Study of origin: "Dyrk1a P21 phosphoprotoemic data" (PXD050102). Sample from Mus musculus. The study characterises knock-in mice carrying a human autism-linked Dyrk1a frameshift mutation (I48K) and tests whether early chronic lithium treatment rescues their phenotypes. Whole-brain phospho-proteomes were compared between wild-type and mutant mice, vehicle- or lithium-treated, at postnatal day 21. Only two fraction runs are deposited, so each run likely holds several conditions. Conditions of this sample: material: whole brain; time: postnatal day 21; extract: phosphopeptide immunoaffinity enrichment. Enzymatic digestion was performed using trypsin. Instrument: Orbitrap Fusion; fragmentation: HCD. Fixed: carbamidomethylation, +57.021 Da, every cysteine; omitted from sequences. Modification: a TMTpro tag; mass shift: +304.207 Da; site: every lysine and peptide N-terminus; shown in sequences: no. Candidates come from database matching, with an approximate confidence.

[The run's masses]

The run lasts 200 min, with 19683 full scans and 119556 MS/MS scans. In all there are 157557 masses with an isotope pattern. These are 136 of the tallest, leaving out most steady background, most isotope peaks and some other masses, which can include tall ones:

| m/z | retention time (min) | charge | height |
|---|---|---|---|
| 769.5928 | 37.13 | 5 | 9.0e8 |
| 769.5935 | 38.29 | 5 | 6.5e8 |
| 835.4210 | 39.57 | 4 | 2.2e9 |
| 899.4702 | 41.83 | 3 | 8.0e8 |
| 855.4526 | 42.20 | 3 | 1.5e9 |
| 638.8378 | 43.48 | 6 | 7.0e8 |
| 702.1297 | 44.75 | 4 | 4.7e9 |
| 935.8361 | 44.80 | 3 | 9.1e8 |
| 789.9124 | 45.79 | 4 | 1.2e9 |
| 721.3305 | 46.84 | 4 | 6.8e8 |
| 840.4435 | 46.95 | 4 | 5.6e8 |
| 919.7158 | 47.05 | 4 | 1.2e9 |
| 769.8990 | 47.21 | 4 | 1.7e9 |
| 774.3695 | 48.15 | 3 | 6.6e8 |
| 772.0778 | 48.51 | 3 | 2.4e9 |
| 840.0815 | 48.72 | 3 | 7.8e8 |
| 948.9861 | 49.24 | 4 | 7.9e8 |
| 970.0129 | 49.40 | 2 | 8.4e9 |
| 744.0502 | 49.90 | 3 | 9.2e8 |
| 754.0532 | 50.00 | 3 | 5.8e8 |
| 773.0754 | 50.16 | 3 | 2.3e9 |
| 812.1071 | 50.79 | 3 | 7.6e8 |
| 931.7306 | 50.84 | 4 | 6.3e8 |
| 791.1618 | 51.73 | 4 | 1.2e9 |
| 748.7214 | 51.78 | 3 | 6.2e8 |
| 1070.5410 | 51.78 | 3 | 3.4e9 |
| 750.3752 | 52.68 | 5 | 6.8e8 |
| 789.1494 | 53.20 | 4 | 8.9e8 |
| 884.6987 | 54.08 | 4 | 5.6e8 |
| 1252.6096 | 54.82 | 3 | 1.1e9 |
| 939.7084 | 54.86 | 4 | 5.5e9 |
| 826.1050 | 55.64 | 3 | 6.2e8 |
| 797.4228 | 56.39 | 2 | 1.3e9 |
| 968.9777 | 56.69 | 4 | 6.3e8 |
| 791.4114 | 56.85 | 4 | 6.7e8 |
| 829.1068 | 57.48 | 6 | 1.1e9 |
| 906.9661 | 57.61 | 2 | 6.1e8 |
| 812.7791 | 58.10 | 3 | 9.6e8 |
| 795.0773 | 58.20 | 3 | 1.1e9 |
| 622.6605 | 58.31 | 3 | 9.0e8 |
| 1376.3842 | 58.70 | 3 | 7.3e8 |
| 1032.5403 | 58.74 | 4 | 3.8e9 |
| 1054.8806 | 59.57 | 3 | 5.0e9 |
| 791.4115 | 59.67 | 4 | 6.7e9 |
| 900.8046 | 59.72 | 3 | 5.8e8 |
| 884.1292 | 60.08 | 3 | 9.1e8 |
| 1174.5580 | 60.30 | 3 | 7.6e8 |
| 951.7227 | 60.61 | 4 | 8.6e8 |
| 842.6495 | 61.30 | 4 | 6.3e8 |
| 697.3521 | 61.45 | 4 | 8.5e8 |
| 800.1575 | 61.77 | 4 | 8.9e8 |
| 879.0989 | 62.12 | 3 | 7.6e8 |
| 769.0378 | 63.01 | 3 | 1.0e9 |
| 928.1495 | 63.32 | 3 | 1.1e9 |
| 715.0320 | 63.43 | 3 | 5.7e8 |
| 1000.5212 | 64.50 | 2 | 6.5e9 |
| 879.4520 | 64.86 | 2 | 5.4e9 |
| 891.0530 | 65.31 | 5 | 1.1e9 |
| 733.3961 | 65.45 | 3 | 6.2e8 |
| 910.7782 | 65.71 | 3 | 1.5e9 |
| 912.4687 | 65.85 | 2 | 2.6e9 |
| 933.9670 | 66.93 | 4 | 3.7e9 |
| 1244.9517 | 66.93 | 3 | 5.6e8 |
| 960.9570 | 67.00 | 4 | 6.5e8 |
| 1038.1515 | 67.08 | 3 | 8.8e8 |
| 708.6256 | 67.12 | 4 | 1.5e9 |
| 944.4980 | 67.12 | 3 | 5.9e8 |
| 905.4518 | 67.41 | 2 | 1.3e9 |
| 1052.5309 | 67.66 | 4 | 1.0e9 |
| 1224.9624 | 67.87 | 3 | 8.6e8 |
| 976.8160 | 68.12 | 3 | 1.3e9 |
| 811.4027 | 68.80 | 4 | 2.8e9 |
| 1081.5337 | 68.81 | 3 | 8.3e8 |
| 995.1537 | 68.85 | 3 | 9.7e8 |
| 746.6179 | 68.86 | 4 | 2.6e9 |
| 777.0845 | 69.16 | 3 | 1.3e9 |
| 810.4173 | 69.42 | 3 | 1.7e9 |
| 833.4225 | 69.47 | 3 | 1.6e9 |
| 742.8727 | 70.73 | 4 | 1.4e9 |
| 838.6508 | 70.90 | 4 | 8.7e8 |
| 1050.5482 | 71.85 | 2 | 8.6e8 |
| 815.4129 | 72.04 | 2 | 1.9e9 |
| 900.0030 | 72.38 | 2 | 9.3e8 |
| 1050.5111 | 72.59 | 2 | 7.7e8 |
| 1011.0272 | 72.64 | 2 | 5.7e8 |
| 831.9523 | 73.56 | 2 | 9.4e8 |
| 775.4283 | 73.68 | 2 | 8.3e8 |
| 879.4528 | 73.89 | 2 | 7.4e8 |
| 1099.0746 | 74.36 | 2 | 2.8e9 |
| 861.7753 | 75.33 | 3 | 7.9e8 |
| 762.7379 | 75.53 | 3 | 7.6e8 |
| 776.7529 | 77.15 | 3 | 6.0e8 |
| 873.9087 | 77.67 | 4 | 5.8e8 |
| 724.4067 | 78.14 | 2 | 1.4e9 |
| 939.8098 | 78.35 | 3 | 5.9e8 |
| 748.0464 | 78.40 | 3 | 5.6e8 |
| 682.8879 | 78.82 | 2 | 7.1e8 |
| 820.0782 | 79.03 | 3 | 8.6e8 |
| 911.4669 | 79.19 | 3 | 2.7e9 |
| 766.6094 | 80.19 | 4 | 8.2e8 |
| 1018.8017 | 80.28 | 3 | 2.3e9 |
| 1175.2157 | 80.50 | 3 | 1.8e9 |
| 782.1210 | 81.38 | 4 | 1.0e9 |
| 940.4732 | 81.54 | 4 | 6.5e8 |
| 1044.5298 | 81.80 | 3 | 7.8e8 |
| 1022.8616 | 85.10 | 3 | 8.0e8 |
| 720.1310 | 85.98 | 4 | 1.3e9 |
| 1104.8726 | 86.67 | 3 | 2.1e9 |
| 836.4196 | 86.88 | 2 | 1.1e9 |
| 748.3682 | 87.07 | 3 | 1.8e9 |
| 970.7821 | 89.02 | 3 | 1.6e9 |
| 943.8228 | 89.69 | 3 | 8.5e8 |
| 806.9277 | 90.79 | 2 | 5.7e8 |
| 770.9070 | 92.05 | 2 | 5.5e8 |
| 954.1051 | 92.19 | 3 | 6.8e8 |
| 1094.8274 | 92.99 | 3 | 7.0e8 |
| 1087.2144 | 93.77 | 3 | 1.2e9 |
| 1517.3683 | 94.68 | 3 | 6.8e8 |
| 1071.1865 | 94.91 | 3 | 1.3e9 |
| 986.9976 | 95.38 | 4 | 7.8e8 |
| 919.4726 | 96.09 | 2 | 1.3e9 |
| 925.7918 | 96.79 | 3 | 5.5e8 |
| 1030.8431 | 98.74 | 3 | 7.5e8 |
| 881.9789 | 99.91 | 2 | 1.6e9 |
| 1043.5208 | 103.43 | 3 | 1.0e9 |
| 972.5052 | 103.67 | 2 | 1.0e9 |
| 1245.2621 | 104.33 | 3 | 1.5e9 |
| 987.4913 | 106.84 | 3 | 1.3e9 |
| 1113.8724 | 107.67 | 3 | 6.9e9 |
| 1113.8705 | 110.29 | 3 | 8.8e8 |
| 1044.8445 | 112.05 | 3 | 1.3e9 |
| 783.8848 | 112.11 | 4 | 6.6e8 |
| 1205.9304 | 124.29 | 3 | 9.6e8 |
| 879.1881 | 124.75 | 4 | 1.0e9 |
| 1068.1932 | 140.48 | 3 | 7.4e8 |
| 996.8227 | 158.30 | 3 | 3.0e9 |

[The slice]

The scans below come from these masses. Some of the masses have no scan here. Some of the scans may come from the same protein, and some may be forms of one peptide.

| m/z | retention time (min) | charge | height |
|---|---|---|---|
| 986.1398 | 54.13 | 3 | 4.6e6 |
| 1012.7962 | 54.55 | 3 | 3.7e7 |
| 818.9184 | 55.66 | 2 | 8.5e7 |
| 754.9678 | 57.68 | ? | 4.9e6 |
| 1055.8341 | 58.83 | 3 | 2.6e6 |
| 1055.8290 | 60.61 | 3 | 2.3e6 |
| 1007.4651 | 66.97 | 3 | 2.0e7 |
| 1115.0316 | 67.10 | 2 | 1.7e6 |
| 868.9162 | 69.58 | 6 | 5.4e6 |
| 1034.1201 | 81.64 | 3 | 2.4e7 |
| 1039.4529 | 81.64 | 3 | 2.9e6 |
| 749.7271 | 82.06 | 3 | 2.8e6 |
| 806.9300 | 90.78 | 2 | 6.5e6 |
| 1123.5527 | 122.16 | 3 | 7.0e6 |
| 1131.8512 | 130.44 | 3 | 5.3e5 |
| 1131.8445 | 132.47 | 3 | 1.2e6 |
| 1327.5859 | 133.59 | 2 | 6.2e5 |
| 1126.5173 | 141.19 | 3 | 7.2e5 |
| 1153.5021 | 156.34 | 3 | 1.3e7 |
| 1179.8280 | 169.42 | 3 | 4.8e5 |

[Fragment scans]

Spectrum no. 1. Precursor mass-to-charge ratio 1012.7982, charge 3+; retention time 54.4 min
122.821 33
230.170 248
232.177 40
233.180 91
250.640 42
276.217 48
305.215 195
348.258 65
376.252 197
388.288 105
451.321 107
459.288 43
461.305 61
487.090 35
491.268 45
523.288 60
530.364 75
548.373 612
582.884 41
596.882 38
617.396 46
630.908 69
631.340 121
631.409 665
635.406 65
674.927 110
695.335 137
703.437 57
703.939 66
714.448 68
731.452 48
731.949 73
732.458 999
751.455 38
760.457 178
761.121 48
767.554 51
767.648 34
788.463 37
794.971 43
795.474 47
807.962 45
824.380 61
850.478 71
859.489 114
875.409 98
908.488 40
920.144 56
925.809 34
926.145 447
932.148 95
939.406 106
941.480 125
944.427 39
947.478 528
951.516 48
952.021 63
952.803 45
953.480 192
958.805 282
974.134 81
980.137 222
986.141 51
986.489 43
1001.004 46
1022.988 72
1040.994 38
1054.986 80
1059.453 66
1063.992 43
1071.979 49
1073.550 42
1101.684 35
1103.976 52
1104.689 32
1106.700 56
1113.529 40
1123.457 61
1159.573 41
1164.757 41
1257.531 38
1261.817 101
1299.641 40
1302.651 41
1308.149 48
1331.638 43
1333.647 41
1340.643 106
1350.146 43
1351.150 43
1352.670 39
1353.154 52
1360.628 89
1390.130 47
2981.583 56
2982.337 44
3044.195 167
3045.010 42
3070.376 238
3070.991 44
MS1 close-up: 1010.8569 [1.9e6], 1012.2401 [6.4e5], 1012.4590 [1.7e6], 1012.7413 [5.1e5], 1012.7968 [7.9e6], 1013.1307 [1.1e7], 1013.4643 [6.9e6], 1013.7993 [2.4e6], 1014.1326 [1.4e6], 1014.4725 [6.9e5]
Matches:
#1 AM(ox)GDEDS(ph)DES(ph)GGGSPKPSPK - 99%
Source protein: Disks large-associated protein 4 (Dlgap4, B1AZP2)
Identified fragments: tag ion = 305.22; a1 = 348.26; b1 = 376.25; y1 = 451.32; b2-CH4SO = 459.29; b2 = 523.29; y2-H2O = 530.36; y2 = 548.37; y5++ = 582.88; y3-H2O = 617.40; b4-CH4SO = 631.34; y6++ = 631.41; y3 = 635.41; y7++ = 674.93; b4 = 695.34; y8++ = 703.44; y8++ iso1 = 703.94; y4-H2O = 714.45; y9++ = 731.95; y4 = 732.46; y10-H2O++ = 751.46; y10++ = 760.46; y11-H3PO4++ = 794.97; y11-H3PO4++ iso1 = 795.47; b5 = 824.38; y12-H3PO4++ = 859.49; b6-CH4SO = 875.41; y12++ = 908.49; b6 = 939.41; prec-H3PO4+++ = 980.14; b16-H3PO4++ = 1103.98; b8-H3PO4 = 1123.46; y5 = 1164.76; y6 = 1261.82

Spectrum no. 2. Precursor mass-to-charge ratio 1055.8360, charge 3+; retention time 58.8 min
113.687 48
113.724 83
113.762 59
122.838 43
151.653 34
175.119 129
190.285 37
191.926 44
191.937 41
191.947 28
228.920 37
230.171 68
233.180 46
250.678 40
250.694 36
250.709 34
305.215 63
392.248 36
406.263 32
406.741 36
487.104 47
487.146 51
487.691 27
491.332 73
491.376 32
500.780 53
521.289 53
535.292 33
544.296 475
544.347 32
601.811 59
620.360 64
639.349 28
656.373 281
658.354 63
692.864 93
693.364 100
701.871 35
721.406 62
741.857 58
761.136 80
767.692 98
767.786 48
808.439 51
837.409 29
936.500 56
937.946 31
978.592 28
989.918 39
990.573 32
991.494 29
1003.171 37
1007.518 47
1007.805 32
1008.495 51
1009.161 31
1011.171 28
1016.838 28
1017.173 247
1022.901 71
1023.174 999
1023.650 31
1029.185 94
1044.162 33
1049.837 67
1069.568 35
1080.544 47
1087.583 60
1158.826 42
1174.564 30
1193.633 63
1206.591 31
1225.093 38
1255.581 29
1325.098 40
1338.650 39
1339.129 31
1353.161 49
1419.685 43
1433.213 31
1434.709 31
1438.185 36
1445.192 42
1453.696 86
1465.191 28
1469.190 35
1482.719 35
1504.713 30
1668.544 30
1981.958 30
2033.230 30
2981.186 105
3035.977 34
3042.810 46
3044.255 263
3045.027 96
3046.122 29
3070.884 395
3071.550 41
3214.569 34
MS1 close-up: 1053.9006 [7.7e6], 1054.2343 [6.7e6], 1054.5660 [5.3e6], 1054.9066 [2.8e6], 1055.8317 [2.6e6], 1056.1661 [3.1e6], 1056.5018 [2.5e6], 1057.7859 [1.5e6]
Matches:
#1 SEVTSQSGLSNSSDS(ph)LDSSTRPPSVTR - 95%
Source protein: Disks large-associated protein 4 (Dlgap4, B1AZP2)
Identified fragments: y1 = 175.12; tag ion = 305.22; b1 = 392.25; y7++ = 406.74; y9++ = 500.78; b2 = 521.29; y10-H2O++ = 535.29; y10++ = 544.30; y11++ = 601.81; b3 = 620.36; y6-NH3 = 639.35; y6 = 656.37; y12++ = 658.35; y13-H3PO4++ = 692.86; y13-H3PO4++ iso1 = 693.36; b4 = 721.41; y13++ = 741.86; b5 = 808.44; y16-H3PO4++ = 837.41; b6 = 936.50; y18-H3PO4++ = 937.95; prec-H3PO4+++ = 1023.17; prec-H2O+++ = 1049.84; y10-H2O = 1069.57; b8 = 1080.54; y10 = 1087.58; b9 = 1193.63; y26-H3PO4++ = 1338.65

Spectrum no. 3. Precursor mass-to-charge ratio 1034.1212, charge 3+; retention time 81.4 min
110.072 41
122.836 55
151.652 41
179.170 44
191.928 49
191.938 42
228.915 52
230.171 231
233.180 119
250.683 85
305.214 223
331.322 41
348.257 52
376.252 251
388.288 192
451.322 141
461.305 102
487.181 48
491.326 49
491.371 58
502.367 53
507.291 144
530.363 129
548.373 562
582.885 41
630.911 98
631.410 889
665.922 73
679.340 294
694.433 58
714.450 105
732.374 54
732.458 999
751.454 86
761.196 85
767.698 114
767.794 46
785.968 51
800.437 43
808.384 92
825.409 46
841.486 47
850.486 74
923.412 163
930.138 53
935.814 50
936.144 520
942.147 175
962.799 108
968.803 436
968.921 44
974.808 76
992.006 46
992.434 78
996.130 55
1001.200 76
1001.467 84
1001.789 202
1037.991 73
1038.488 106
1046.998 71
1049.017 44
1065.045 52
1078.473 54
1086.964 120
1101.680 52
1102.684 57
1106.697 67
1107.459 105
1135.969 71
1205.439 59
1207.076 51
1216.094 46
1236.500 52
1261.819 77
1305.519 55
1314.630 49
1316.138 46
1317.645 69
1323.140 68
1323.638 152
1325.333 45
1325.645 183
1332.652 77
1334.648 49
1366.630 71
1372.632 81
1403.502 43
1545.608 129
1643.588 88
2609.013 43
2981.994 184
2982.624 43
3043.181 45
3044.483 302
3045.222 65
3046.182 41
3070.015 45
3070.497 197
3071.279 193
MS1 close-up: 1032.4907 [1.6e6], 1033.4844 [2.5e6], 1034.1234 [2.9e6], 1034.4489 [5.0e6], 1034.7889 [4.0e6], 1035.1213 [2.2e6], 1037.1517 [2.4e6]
Against scan 1, the neutral mass is about 63.97 Da heavier. Recurring here: scan 1's b1, y1, y2, y4, y5++, y6 and y6++.
Matches:
#1 AMGDEDS(ph)DES(ph)GGGS(ph)PKPSPK - 98%
Source protein: Disks large-associated protein 4 (Dlgap4, B1AZP2)
Identified fragments: tag ion = 305.21; a1 = 348.26; b1 = 376.25; y1 = 451.32; b2 = 507.29; y2-H2O = 530.36; y2 = 548.37; y5++ = 582.89; y6++ = 631.41; y7-H3PO4++ = 665.92; b4 = 679.34; y8-H3PO4++ = 694.43; y4-H2O = 714.45; y4 = 732.46; y10-H3PO4++ = 751.45; y10++ = 800.44; b5 = 808.38; b6 = 923.41; b7-H3PO4 = 992.43; prec-H3PO4+++ = 1001.47; b8-H3PO4 = 1107.46; b16-H3PO4++ = 1135.97; b8 = 1205.44; b9-H3PO4 = 1236.50; y6 = 1261.82; b10-H3PO4 = 1403.50

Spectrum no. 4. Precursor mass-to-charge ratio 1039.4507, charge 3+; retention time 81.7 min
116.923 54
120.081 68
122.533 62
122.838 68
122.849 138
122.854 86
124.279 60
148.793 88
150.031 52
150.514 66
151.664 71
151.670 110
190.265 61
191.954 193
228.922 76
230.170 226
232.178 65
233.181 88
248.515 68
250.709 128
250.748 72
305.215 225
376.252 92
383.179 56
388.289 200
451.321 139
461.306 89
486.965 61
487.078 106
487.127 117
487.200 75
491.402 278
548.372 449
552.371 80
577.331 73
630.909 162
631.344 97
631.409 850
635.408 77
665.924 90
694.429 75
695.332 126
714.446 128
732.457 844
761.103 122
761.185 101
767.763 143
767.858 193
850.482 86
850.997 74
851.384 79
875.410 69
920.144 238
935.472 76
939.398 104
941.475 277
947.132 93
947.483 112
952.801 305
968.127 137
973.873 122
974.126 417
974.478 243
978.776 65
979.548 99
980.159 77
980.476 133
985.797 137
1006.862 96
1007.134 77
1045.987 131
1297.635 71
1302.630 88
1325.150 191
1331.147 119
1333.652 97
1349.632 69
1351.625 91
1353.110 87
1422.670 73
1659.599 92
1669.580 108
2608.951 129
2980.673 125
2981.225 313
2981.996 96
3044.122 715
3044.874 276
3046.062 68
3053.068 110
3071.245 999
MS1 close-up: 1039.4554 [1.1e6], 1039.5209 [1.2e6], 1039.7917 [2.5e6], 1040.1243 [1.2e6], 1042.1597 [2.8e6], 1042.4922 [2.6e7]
Against scan 1, this peptide measures about 79.96 Da heavier. Shared peaks include that scan's b1, b4, b6, y1, y2, y3, y4 and y6++.
Matches:
#1 AM(ox)GDEDS(ph)DES(ph)GGGS(ph)PKPSPK - 95%
Source protein: Disks large-associated protein 4 (Dlgap4, B1AZP2)
Identified fragments: tag ion = 305.22; b1 = 376.25; y1 = 451.32; y2 = 548.37; y6++ = 631.41; y3 = 635.41; y7-H3PO4++ = 665.92; y8-H3PO4++ = 694.43; b4 = 695.33; y4-H2O = 714.45; y4 = 732.46; b6-CH4SO = 875.41; b6 = 939.40

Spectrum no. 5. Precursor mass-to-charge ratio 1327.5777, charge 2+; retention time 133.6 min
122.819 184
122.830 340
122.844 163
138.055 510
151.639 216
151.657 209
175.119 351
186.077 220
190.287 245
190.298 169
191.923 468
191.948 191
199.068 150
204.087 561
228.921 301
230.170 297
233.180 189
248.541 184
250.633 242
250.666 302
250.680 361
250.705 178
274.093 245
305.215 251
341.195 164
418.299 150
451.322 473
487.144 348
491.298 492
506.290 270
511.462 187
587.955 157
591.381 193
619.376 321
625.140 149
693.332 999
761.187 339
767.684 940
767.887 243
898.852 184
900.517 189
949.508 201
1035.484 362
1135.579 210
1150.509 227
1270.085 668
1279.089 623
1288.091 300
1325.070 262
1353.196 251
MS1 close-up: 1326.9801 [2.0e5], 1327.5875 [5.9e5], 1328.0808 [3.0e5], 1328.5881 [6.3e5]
Matches:
#1 SNISGWWSS(ph)DDNLDGEGGAFR - 50%
#2 SNISGWWS(ph)SDDNLDGEGGAFR - 35%
Source protein: Disks large-associated protein 4 (Dlgap4, B1AZP2)
Identified fragments for the first candidate: y1 = 175.12; tag ion = 305.22; b2 = 506.29; a3 = 591.38; b3 = 619.38; y7 = 693.33; b6 = 949.51; y10 = 1035.48; b7 = 1135.58; y11 = 1150.51

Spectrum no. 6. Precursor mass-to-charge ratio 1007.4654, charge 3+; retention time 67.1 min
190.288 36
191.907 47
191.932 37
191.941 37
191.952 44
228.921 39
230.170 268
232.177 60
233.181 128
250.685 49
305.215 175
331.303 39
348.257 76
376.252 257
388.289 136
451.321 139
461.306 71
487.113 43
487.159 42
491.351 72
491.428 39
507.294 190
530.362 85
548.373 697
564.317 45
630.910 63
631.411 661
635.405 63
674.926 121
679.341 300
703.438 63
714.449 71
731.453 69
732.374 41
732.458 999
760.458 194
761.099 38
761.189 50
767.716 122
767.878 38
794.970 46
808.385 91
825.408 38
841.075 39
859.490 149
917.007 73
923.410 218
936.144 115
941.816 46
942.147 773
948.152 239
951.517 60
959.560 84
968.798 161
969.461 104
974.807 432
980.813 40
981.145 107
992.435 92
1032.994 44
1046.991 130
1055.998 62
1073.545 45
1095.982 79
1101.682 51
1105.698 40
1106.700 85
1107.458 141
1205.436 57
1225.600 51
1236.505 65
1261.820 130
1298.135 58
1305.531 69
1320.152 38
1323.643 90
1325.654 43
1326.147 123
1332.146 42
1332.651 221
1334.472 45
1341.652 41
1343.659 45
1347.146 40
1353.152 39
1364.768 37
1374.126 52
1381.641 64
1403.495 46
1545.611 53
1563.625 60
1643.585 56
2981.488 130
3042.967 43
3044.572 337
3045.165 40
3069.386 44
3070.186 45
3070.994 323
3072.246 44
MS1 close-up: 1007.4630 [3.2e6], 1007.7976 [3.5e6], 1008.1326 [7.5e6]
Relative to scan 3, this peptide measures about 79.97 Da lighter. The peaks in common include that scan's b5, b6, b8, y1, y2, y4, y6 and y6++. Moved by the same mass, divided by the ion's charge: that scan's y10++ to 760.46.
Matches:
#1 AMGDEDS(ph)DES(ph)GGGSPKPSPK - 99%
Source protein: Disks large-associated protein 4 (Dlgap4, B1AZP2)
Identified fragments: tag ion = 305.22; a1 = 348.26; b1 = 376.25; y1 = 451.32; b2 = 507.29; y2-H2O = 530.36; y2 = 548.37; b3 = 564.32; y6++ = 631.41; y3 = 635.41; y7++ = 674.93; b4 = 679.34; y8++ = 703.44; y4-H2O = 714.45; y4 = 732.46; y10++ = 760.46; y11-H3PO4++ = 794.97; b5 = 808.39; y12-H3PO4++ = 859.49; y13-H3PO4++ = 917.01; b6 = 923.41; prec-H3PO4+++ = 974.81; b7-H3PO4 = 992.44; b16-H3PO4++ = 1095.98; b8-H3PO4 = 1107.46; b8 = 1205.44; b9-H3PO4 = 1236.51; y6 = 1261.82; b9 = 1334.47; b10-H3PO4 = 1403.50

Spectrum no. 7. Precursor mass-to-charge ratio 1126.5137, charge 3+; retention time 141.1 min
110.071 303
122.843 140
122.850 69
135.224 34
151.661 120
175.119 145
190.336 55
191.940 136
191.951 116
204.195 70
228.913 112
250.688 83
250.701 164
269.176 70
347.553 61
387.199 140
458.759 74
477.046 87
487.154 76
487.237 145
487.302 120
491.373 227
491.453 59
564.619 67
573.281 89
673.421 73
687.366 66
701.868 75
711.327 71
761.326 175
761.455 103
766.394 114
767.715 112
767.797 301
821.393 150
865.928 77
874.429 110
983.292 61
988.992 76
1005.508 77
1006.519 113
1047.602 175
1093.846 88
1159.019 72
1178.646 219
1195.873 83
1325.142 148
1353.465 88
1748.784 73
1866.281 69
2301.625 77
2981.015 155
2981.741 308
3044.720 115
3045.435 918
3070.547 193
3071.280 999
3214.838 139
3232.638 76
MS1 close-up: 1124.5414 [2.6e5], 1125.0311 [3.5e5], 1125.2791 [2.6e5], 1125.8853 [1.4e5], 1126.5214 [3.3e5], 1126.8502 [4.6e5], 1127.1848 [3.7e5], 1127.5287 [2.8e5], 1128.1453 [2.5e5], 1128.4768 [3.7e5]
Matches:
#1 GPTLSSSLMHSESELDS(ph)DDAIFTWPDR - 85%
Source protein: Dyslexia-associated protein KIAA0319-like protein (Kiaa0319l, Q8K135)
Identified fragments: imm(H) = 110.07; y1 = 175.12; y3 = 387.20; y4 = 573.28; b4 = 673.42; b11++ = 701.87; b12++ = 766.39; y6 = 821.39; b14++ = 874.43; y8 = 1005.51; b8 = 1047.60; prec-H3PO4+++ = 1093.85; b9 = 1178.65; y15-H3PO4 = 1748.78

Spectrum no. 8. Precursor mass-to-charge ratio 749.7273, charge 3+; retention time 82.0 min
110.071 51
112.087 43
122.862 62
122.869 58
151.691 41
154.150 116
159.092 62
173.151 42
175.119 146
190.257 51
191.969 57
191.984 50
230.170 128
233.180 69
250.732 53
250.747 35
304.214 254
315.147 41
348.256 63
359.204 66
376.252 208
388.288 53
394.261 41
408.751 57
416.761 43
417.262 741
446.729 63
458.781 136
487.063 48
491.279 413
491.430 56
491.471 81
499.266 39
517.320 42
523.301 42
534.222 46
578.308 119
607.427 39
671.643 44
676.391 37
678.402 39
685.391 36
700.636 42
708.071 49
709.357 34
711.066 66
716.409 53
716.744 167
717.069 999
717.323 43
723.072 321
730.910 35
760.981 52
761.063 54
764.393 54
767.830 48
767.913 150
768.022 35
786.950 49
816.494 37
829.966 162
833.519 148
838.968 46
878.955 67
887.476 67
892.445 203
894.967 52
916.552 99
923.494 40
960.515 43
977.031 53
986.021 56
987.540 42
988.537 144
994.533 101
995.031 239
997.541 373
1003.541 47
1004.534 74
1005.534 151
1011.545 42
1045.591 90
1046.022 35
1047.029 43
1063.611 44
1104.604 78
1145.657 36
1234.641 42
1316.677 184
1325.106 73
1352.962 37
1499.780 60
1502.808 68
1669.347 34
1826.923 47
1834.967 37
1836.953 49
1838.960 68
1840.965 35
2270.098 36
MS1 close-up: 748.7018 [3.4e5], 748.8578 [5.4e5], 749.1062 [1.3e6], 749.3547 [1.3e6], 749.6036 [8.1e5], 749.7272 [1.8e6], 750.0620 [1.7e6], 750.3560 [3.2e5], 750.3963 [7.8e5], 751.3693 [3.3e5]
Matches:
#1 AN(deam)S(ph)WQLVETPEKR - 45%
Source protein: Disks large-associated protein 4 (Dlgap4, B1AZP2), if the peptide is right
Identified fragments: imm(R-NH3) = 112.09; imm(W) = 159.09; y1 = 175.12; y2++ = 304.21; WQ internal = 315.15; a1 = 348.26; b1 = 376.25; y4-NH3++ = 408.75; y4++ = 417.26; y5-H2O++ = 458.78; b2 = 491.28; y6-H2O++ = 523.30; y2 = 607.43; prec-H3PO4+++ = 717.07; y10-NH3++ = 786.95; y4-NH3 = 816.49; y11-H3PO4++ = 829.97; y4 = 833.52; y11++ = 878.96; y12-H3PO4++ = 887.48; y5-H2O = 916.55; y6-H2O = 1045.59; y6 = 1063.61; y7-NH3 = 1145.66; b9-H3PO4 = 1316.68

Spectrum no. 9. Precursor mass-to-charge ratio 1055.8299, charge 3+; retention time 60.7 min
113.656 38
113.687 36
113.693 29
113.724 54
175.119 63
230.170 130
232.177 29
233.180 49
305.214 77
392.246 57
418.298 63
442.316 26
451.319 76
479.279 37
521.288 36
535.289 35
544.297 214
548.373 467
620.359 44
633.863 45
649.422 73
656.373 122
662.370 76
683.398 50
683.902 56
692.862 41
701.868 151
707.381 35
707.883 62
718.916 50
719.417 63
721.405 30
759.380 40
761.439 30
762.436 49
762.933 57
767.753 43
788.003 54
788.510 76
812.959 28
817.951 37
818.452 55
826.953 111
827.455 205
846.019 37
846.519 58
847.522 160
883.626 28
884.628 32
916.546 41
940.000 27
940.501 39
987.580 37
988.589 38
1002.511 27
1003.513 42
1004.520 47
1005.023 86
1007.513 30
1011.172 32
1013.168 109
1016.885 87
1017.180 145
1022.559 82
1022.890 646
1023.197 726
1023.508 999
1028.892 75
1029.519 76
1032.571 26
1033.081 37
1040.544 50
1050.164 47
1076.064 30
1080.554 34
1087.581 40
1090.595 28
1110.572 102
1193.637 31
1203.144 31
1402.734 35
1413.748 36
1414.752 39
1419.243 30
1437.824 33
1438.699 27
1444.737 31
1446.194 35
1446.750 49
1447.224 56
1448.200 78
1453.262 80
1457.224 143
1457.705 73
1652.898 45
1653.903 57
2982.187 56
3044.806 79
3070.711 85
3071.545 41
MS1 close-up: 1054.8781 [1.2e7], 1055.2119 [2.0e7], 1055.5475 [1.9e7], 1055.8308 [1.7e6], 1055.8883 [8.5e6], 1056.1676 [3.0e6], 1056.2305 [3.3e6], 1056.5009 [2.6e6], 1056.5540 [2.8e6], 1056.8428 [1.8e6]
Matches:
#1 SEVTSQSGLS(ph)NSSDSLDSSTRPPSVTR - 35%
#2 SEVTSQSGLSNSS(ph)DSLDSSTRPPSVTR - 30%
#3 SEVTSQSGLSNS(ph)SDSLDSSTRPPSVTR - 20%
Source protein: Disks large-associated protein 4 (Dlgap4, B1AZP2)
Identified fragments for the first candidate: y1 = 175.12; tag ion = 305.21; b1 = 392.25; b2 = 521.29; y10-H2O++ = 535.29; y10++ = 544.30; b3 = 620.36; y6 = 656.37; y13-H2O++ = 692.86; y13++ = 701.87; b4 = 721.41; y14++ = 759.38; prec-NH3+++ = 1050.16; b8 = 1080.55; y10 = 1087.58; b9 = 1193.64; y13 = 1402.73

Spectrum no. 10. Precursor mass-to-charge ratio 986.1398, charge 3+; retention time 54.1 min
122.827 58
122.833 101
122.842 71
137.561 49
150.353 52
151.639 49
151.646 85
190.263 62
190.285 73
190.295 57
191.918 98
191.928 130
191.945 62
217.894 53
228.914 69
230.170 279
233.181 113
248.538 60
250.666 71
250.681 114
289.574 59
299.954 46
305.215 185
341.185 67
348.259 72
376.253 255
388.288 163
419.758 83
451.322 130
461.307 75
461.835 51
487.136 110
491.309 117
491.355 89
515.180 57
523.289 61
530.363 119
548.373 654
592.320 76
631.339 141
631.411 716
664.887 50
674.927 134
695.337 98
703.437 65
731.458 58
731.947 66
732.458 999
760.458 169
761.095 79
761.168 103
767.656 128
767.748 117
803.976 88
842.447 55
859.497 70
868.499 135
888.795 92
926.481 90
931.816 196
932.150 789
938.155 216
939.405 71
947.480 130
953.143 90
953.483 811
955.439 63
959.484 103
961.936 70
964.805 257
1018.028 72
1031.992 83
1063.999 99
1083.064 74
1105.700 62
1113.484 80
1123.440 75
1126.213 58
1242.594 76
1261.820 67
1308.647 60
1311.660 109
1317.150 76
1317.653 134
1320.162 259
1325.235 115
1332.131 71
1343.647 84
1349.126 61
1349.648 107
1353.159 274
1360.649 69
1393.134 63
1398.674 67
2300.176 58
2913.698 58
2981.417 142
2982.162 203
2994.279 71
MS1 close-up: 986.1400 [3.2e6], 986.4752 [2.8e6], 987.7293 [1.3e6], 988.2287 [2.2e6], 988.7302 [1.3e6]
Compared with scan 1, the neutral mass is about 79.98 Da lighter. Shared peaks include scan 1's y2, y4, y6, y6++, y7++, y8++, y9++ and y10++. Shifted by that mass, divided by the ion's charge: scan 1's y12++ to 868.50.
Matches:
#1 AM(ox)GDEDS(ph)DESGGGSPKPSPK - 98%
Source protein: Disks large-associated protein 4 (Dlgap4, B1AZP2)
Identified fragments: tag ion = 305.22; a1 = 348.26; b1 = 376.25; y1 = 451.32; b2 = 523.29; y2-H2O = 530.36; y2 = 548.37; b4-CH4SO = 631.34; y6++ = 631.41; y7++ = 674.93; b4 = 695.34; y8++ = 703.44; y9++ = 731.95; y4 = 732.46; y10++ = 760.46; y11++ = 803.98; y12-H2O++ = 859.50; y12++ = 868.50; b6 = 939.41; prec-H3PO4+++ = 953.48; prec-CH4SO+++ = 964.81; y15-H3PO4++ = 1018.03; b16-H3PO4++ = 1064.00; y6 = 1261.82

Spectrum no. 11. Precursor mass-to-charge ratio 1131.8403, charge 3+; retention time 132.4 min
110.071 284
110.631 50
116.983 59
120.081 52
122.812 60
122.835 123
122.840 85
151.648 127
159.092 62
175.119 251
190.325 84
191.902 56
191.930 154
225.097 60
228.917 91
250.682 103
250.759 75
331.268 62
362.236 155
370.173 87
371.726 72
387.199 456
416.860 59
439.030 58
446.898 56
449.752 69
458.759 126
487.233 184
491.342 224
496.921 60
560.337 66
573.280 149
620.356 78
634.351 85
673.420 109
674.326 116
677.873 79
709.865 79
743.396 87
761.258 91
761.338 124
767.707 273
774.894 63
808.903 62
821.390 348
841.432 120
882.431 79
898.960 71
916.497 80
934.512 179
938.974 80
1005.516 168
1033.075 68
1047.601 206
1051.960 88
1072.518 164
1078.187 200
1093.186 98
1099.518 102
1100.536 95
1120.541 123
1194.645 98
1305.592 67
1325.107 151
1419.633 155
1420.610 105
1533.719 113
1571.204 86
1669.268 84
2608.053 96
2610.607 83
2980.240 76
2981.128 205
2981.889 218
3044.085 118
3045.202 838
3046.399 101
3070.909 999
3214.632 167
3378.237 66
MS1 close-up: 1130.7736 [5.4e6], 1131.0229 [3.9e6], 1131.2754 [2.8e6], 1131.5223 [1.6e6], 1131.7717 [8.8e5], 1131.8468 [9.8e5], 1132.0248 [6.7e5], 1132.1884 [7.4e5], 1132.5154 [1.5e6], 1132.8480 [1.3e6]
Against scan 7, this peptide measures about 15.98 Da heavier. The peaks in common include that scan's b4, b8, y1, y3, y4, y6 and y8. Shifted by that mass, divided by the ion's charge: that scan's b9 to 1194.65, b11++ to 709.87, b14++ to 882.43.
Matches:
#1 GPTLSSSLM(ox)HSESELDS(ph)DDAIFTWPDR - 70%
#2 GPTLSSSLM(ox)HSES(ph)ELDSDDAIFTWPDR - 25%
Source protein: Dyslexia-associated protein KIAA0319-like protein (Kiaa0319l, Q8K135)
Identified fragments for the first candidate: imm(H) = 110.07; imm(F) = 120.08; imm(W) = 159.09; y1 = 175.12; b1 = 362.24; y3-NH3 = 370.17; y3 = 387.20; b3 = 560.34; y4 = 573.28; b4 = 673.42; y5 = 674.33; b11++ = 709.87; b13-H2O++ = 808.90; y6 = 821.39; b14++ = 882.43; b7-H2O = 916.50; b7 = 934.51; b15++ = 938.97; y8 = 1005.52; b8 = 1047.60; y9 = 1120.54; b9 = 1194.65; y12-H3PO4 = 1419.63

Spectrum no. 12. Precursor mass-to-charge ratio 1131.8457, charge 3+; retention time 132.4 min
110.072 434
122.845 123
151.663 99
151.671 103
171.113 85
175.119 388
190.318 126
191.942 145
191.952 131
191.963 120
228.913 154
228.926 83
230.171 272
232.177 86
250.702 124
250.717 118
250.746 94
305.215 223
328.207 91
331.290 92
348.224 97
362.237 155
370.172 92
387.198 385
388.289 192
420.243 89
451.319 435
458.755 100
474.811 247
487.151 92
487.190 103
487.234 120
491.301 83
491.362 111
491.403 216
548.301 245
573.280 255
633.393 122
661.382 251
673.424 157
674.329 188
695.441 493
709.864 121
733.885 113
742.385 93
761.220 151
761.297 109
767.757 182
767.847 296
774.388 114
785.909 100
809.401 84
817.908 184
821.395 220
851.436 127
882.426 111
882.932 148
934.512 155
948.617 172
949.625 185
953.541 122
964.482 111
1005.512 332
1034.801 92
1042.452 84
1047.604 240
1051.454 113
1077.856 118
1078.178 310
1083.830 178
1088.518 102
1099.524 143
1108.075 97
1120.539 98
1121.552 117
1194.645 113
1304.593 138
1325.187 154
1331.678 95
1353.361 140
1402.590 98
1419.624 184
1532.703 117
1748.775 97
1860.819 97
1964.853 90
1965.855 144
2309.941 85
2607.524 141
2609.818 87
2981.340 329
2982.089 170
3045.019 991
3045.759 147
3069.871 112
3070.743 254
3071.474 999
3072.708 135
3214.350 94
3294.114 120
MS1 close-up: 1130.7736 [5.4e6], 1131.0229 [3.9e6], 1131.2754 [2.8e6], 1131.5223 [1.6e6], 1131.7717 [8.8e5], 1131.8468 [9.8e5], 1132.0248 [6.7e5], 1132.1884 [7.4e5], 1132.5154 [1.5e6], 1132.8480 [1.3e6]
Compared with scan 7, this peptide measures about 16.00 Da heavier. Shared peaks include that scan's b4, b8, y1, y3, y4, y6 and y8. Moved by the same mass, divided by the ion's charge: that scan's b9 to 1194.65, b11++ to 709.86, b12++ to 774.39, b14++ to 882.43.
Matches:
#1 GPTLSSSLM(ox)HSESELDS(ph)DDAIFTWPDR - 99%
Source protein: Dyslexia-associated protein KIAA0319-like protein (Kiaa0319l, Q8K135)
Identified fragments: imm(H) = 110.07; y1 = 175.12; tag ion = 305.22; b1 = 362.24; y3-NH3 = 370.17; y3 = 387.20; y4 = 573.28; b4 = 673.42; y5 = 674.33; b11++ = 709.86; b12++ = 774.39; b13++ = 817.91; y6 = 821.40; b14++ = 882.43; b14++ iso1 = 882.93; b7 = 934.51; y8 = 1005.51; b8 = 1047.60; y18-H3PO4++ = 1051.45; b18-H3PO4++ = 1088.52; y9 = 1120.54; y9 iso1 = 1121.55; b9 = 1194.65; y11-H3PO4 = 1304.59; b10 = 1331.68; y11 = 1402.59; y12-H3PO4 = 1419.62; y13-H3PO4 = 1532.70; y15-H3PO4 = 1748.78; y17-H3PO4 = 1964.85; y17-H3PO4 iso1 = 1965.86

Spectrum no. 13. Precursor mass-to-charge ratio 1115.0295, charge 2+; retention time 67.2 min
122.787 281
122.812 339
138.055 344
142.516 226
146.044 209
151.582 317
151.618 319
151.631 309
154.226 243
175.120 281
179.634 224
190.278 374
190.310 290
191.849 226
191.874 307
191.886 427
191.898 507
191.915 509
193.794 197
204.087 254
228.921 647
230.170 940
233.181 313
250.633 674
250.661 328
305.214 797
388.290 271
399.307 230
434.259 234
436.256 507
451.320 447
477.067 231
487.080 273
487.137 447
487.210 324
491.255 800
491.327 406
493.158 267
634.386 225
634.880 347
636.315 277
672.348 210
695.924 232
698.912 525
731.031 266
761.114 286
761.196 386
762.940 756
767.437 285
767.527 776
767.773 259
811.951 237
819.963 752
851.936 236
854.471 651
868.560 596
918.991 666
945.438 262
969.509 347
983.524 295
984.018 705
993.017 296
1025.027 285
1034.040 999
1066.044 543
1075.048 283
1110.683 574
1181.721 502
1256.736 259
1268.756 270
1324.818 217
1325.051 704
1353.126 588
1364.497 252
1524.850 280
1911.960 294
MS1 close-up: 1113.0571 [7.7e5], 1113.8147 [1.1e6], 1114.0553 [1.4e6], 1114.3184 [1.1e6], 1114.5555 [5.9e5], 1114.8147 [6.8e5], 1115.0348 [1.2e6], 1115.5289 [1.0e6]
Matches:
#1 MKLEASQQNS(ph)EEM(ox) - 99%
Source protein: B-cell CLL/lymphoma 7 protein family member A (Bcl7a, Q9CXE2)
Identified fragments: tag ion = 305.21; b1 = 436.26; y4-H3PO4 = 493.16; b6++ = 634.88; b7++ = 698.91; b8++ = 762.94; b9++ = 819.96; b10-H3PO4++ = 854.47; b2 = 868.56; b11-H3PO4++ = 918.99; b12-H3PO4++ = 983.52; prec-H3PO4++ = 1066.04; b4 = 1110.68; b5 = 1181.72; b6 = 1268.76

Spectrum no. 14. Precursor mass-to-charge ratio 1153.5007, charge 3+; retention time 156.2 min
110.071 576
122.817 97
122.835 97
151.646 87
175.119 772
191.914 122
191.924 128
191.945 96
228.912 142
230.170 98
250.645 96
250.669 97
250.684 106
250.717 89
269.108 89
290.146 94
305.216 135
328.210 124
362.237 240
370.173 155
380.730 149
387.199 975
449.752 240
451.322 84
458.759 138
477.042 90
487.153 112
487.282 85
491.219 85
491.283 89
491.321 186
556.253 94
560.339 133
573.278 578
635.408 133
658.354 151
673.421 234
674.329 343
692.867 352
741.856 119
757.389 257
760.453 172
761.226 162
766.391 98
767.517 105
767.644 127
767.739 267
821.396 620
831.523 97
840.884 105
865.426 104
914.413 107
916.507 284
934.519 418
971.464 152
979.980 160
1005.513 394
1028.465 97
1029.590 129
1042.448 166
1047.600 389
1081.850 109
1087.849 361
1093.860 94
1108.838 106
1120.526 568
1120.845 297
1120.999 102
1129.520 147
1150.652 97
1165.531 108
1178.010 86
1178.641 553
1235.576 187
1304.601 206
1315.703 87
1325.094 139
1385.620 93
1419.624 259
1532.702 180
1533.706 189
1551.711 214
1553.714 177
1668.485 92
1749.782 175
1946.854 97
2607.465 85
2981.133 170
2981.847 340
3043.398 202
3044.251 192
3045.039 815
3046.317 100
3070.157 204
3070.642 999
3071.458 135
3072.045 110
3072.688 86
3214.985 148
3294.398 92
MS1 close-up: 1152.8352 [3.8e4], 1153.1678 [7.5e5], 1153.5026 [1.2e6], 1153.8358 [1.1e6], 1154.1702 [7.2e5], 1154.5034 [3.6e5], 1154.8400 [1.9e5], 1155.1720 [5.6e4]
Matches:
#1 GPTLSSSLMHS(ph)ESELDS(ph)DDAIFTWPDR isolated at M+1 - 98%
Source protein: Dyslexia-associated protein KIAA0319-like protein (Kiaa0319l, Q8K135)
Identified fragments: imm(H) = 110.07; y1 = 175.12; MH internal = 269.11; y2 = 290.15; tag ion = 305.22; b1 = 362.24; y3-NH3 = 370.17; y3 = 387.20; y4-NH3 = 556.25; b3 = 560.34; y4 = 573.28; b10++ = 658.35; b4 = 673.42; y5 = 674.33; b11-H3PO4++ = 692.87; b11++ = 741.86; b12-H3PO4++ = 757.39; b5 = 760.45; y6 = 821.40; b13-H2O++ = 840.88; b14-H3PO4++ = 865.43; b14++ = 914.41; b7-H2O = 916.51; b7 = 934.52; y8 = 1005.51; b16++ = 1028.47; b8-H2O = 1029.59; b8 = 1047.60; a9 = 1150.65; b19-H3PO4++ = 1178.01; b9 = 1178.64; y10 = 1235.58; y11-H3PO4 = 1304.60; b10 = 1315.70; y12-H3PO4 = 1419.62; y13-H3PO4 = 1532.70; y13-H3PO4 iso1 = 1533.71

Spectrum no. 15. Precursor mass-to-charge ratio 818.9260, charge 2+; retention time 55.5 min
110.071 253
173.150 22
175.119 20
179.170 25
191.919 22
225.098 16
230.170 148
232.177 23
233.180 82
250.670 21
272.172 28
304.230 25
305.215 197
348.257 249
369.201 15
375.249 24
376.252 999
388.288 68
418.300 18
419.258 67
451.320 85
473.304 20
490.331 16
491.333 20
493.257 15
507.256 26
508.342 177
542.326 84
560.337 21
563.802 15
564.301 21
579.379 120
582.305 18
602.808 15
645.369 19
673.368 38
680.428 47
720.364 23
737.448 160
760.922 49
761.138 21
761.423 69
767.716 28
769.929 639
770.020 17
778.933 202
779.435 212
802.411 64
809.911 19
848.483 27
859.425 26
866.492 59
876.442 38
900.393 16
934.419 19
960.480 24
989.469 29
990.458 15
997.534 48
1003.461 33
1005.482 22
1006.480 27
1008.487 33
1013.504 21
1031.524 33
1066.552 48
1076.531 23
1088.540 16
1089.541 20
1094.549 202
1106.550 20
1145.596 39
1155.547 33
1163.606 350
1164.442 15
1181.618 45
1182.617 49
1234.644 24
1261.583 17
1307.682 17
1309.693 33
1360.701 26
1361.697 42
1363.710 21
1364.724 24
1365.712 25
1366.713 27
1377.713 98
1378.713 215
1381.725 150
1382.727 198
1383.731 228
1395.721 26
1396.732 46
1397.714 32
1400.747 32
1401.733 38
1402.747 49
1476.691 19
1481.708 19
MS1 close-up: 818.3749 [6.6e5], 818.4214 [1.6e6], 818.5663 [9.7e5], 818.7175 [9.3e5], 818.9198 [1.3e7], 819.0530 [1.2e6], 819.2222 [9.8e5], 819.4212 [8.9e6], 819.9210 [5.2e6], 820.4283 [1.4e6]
Matches:
#1 APS(ph)MEGTAGK - 90%
Source protein: Disks large-associated protein 4 (Dlgap4, B1AZP2)
Identified fragments: tag ion = 305.22; a1 = 348.26; b1 = 376.25; y1 = 451.32; b2 = 473.30; y2-H2O = 490.33; y2 = 508.34; b3-H3PO4 = 542.33; y3 = 579.38; y9-H3PO4++ = 582.31; b4-H3PO4 = 673.37; y4 = 680.43; y5 = 737.45; prec-H3PO4++ = 769.93; b5-H3PO4 = 802.41; prec-H2O++ = 809.91; y6-H2O = 848.48; b6-H3PO4 = 859.43; y6 = 866.49; b5 = 900.39; b7-H3PO4 = 960.48; y7 = 997.53; b8-H3PO4 = 1031.52; y8-H3PO4 = 1066.55; b9-H3PO4 = 1088.54; b9-H3PO4 iso1 = 1089.54; y9-H3PO4 = 1163.61; y9 = 1261.58

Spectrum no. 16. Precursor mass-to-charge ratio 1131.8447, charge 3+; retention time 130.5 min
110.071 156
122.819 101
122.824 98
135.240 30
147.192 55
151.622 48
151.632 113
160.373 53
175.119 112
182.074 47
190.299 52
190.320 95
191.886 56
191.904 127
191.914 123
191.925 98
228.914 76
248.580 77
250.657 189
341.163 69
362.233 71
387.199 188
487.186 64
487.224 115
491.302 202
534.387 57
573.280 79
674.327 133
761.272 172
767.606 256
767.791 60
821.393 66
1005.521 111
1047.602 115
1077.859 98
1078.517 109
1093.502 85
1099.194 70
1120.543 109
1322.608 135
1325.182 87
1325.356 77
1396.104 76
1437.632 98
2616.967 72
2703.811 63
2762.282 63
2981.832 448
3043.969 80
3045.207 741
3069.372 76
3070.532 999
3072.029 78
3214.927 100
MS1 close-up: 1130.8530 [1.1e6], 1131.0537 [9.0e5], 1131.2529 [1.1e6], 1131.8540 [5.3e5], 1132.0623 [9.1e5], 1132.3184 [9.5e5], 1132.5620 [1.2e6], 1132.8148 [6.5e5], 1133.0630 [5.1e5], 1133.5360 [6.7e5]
Matches:
#1 GPTLSSSLM(ox)HS(ph)ESELDSDDAIFTWPDR - 35%
#2 GPTLSSSLM(ox)HSES(ph)ELDSDDAIFTWPDR - 25%
#3 GPTLS(ph)SSLM(ox)HSESELDSDDAIFTWPDR - 10%
#4 GPTLSS(ph)SLM(ox)HSESELDSDDAIFTWPDR - 5%
Source protein: Dyslexia-associated protein KIAA0319-like protein (Kiaa0319l, Q8K135), if the peptide is right
Identified fragments for the first candidate: imm(H) = 110.07; y1 = 175.12; b1 = 362.23; y3 = 387.20; y4 = 573.28; y5 = 674.33; y6 = 821.39; y8 = 1005.52; b8 = 1047.60; prec-H3PO4+++ = 1099.19; y9 = 1120.54; y11 = 1322.61; y12 = 1437.63

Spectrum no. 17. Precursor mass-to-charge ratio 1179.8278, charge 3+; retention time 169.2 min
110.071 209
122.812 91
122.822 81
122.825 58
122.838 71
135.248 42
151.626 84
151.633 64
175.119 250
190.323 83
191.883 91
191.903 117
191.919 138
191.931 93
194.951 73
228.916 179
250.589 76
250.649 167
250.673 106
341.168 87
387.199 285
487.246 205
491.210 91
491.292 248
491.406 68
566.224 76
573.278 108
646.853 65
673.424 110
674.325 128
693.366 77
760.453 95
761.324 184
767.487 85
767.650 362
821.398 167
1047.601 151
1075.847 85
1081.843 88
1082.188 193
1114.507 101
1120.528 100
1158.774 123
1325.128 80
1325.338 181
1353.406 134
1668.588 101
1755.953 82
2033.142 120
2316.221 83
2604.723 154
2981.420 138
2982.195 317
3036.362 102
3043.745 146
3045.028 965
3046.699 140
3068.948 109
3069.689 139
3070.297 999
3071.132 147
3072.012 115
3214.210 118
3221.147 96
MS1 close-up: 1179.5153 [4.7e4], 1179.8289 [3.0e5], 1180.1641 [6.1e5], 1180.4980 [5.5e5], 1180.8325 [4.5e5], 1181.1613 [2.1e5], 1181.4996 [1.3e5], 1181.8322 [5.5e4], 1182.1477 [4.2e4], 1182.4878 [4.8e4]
Matches:
#1 GPTLSSSLMHS(ph)ES(ph)ELDS(ph)DDAIFTWPDR - 35%
#2 GPTLSS(ph)SLMHS(ph)ESELDS(ph)DDAIFTWPDR - 10%
#3 GPTLSS(ph)S(ph)LMHSESELDS(ph)DDAIFTWPDR - 5%
#4 GPTLSS(ph)S(ph)LMHS(ph)ESELDSDDAIFTWPDR - 5%
Source protein: Dyslexia-associated protein KIAA0319-like protein (Kiaa0319l, Q8K135), if the peptide is right
Identified fragments for the first candidate: imm(H) = 110.07; y1 = 175.12; y3 = 387.20; y4 = 573.28; b4 = 673.42; y5 = 674.33; b5 = 760.45; y6 = 821.40; b8 = 1047.60

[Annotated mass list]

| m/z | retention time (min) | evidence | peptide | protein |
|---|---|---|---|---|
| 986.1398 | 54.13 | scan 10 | AM(ox)GDEDS(ph)DESGGGSPKPSPK | Dlgap4 |
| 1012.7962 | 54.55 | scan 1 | AM(ox)GDEDS(ph)DES(ph)GGGSPKPSPK | Dlgap4 |
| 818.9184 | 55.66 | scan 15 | APS(ph)MEGTAGK | Dlgap4 |
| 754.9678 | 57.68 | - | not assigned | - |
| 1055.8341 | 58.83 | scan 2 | SEVTSQSGLSNSSDS(ph)LDSSTRPPSVTR | Dlgap4 |
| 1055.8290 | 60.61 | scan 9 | SEVTSQSGLS(ph)NSSDSLDSSTRPPSVTR (site uncertain) | Dlgap4 |
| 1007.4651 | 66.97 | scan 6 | AMGDEDS(ph)DES(ph)GGGSPKPSPK | Dlgap4 |
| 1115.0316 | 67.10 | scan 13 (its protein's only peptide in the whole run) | MKLEASQQNS(ph)EEM(ox) | Bcl7a (rests on one peptide) |
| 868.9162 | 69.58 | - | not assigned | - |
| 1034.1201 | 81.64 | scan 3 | AMGDEDS(ph)DES(ph)GGGS(ph)PKPSPK | Dlgap4 |
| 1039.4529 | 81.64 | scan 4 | AM(ox)GDEDS(ph)DES(ph)GGGS(ph)PKPSPK | Dlgap4 |
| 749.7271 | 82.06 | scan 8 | AN(deam)S(ph)WQLVETPEKR (only a guess) | Dlgap4, if the peptide is right |
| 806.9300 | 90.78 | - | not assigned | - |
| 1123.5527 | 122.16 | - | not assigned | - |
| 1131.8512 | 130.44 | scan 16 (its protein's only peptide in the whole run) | GPTLSSSLM(ox)HS(ph)ESELDSDDAIFTWPDR (only a guess) | Kiaa0319l, if the peptide is right (rests on one peptide) |
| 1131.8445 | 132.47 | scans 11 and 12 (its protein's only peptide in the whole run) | GPTLSSSLM(ox)HSESELDS(ph)DDAIFTWPDR | Kiaa0319l (rests on one peptide) |
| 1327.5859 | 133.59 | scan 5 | SNISGWWSS(ph)DDNLDGEGGAFR (site uncertain) | Dlgap4 |
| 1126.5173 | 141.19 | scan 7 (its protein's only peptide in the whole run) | GPTLSSSLMHSESELDS(ph)DDAIFTWPDR | Kiaa0319l (rests on one peptide) |
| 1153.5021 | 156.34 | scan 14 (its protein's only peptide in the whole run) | GPTLSSSLMHS(ph)ESELDS(ph)DDAIFTWPDR isolated at M+1 | Kiaa0319l (rests on one peptide) |
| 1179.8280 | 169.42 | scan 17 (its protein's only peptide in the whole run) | GPTLSSSLMHS(ph)ES(ph)ELDS(ph)DDAIFTWPDR (only a guess) | Kiaa0319l, if the peptide is right (rests on one peptide) |

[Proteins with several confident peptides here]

- Scans 1, 2, 3, 4, 5, 6, 9, 10 and 15: 4 peptides of Disks large-associated protein 4 (Dlgap4, B1AZP2). These scans cover residues 154-163, 199-219, 371-390 and 597-623 of its 992 residues. Scan 8 may belong here too.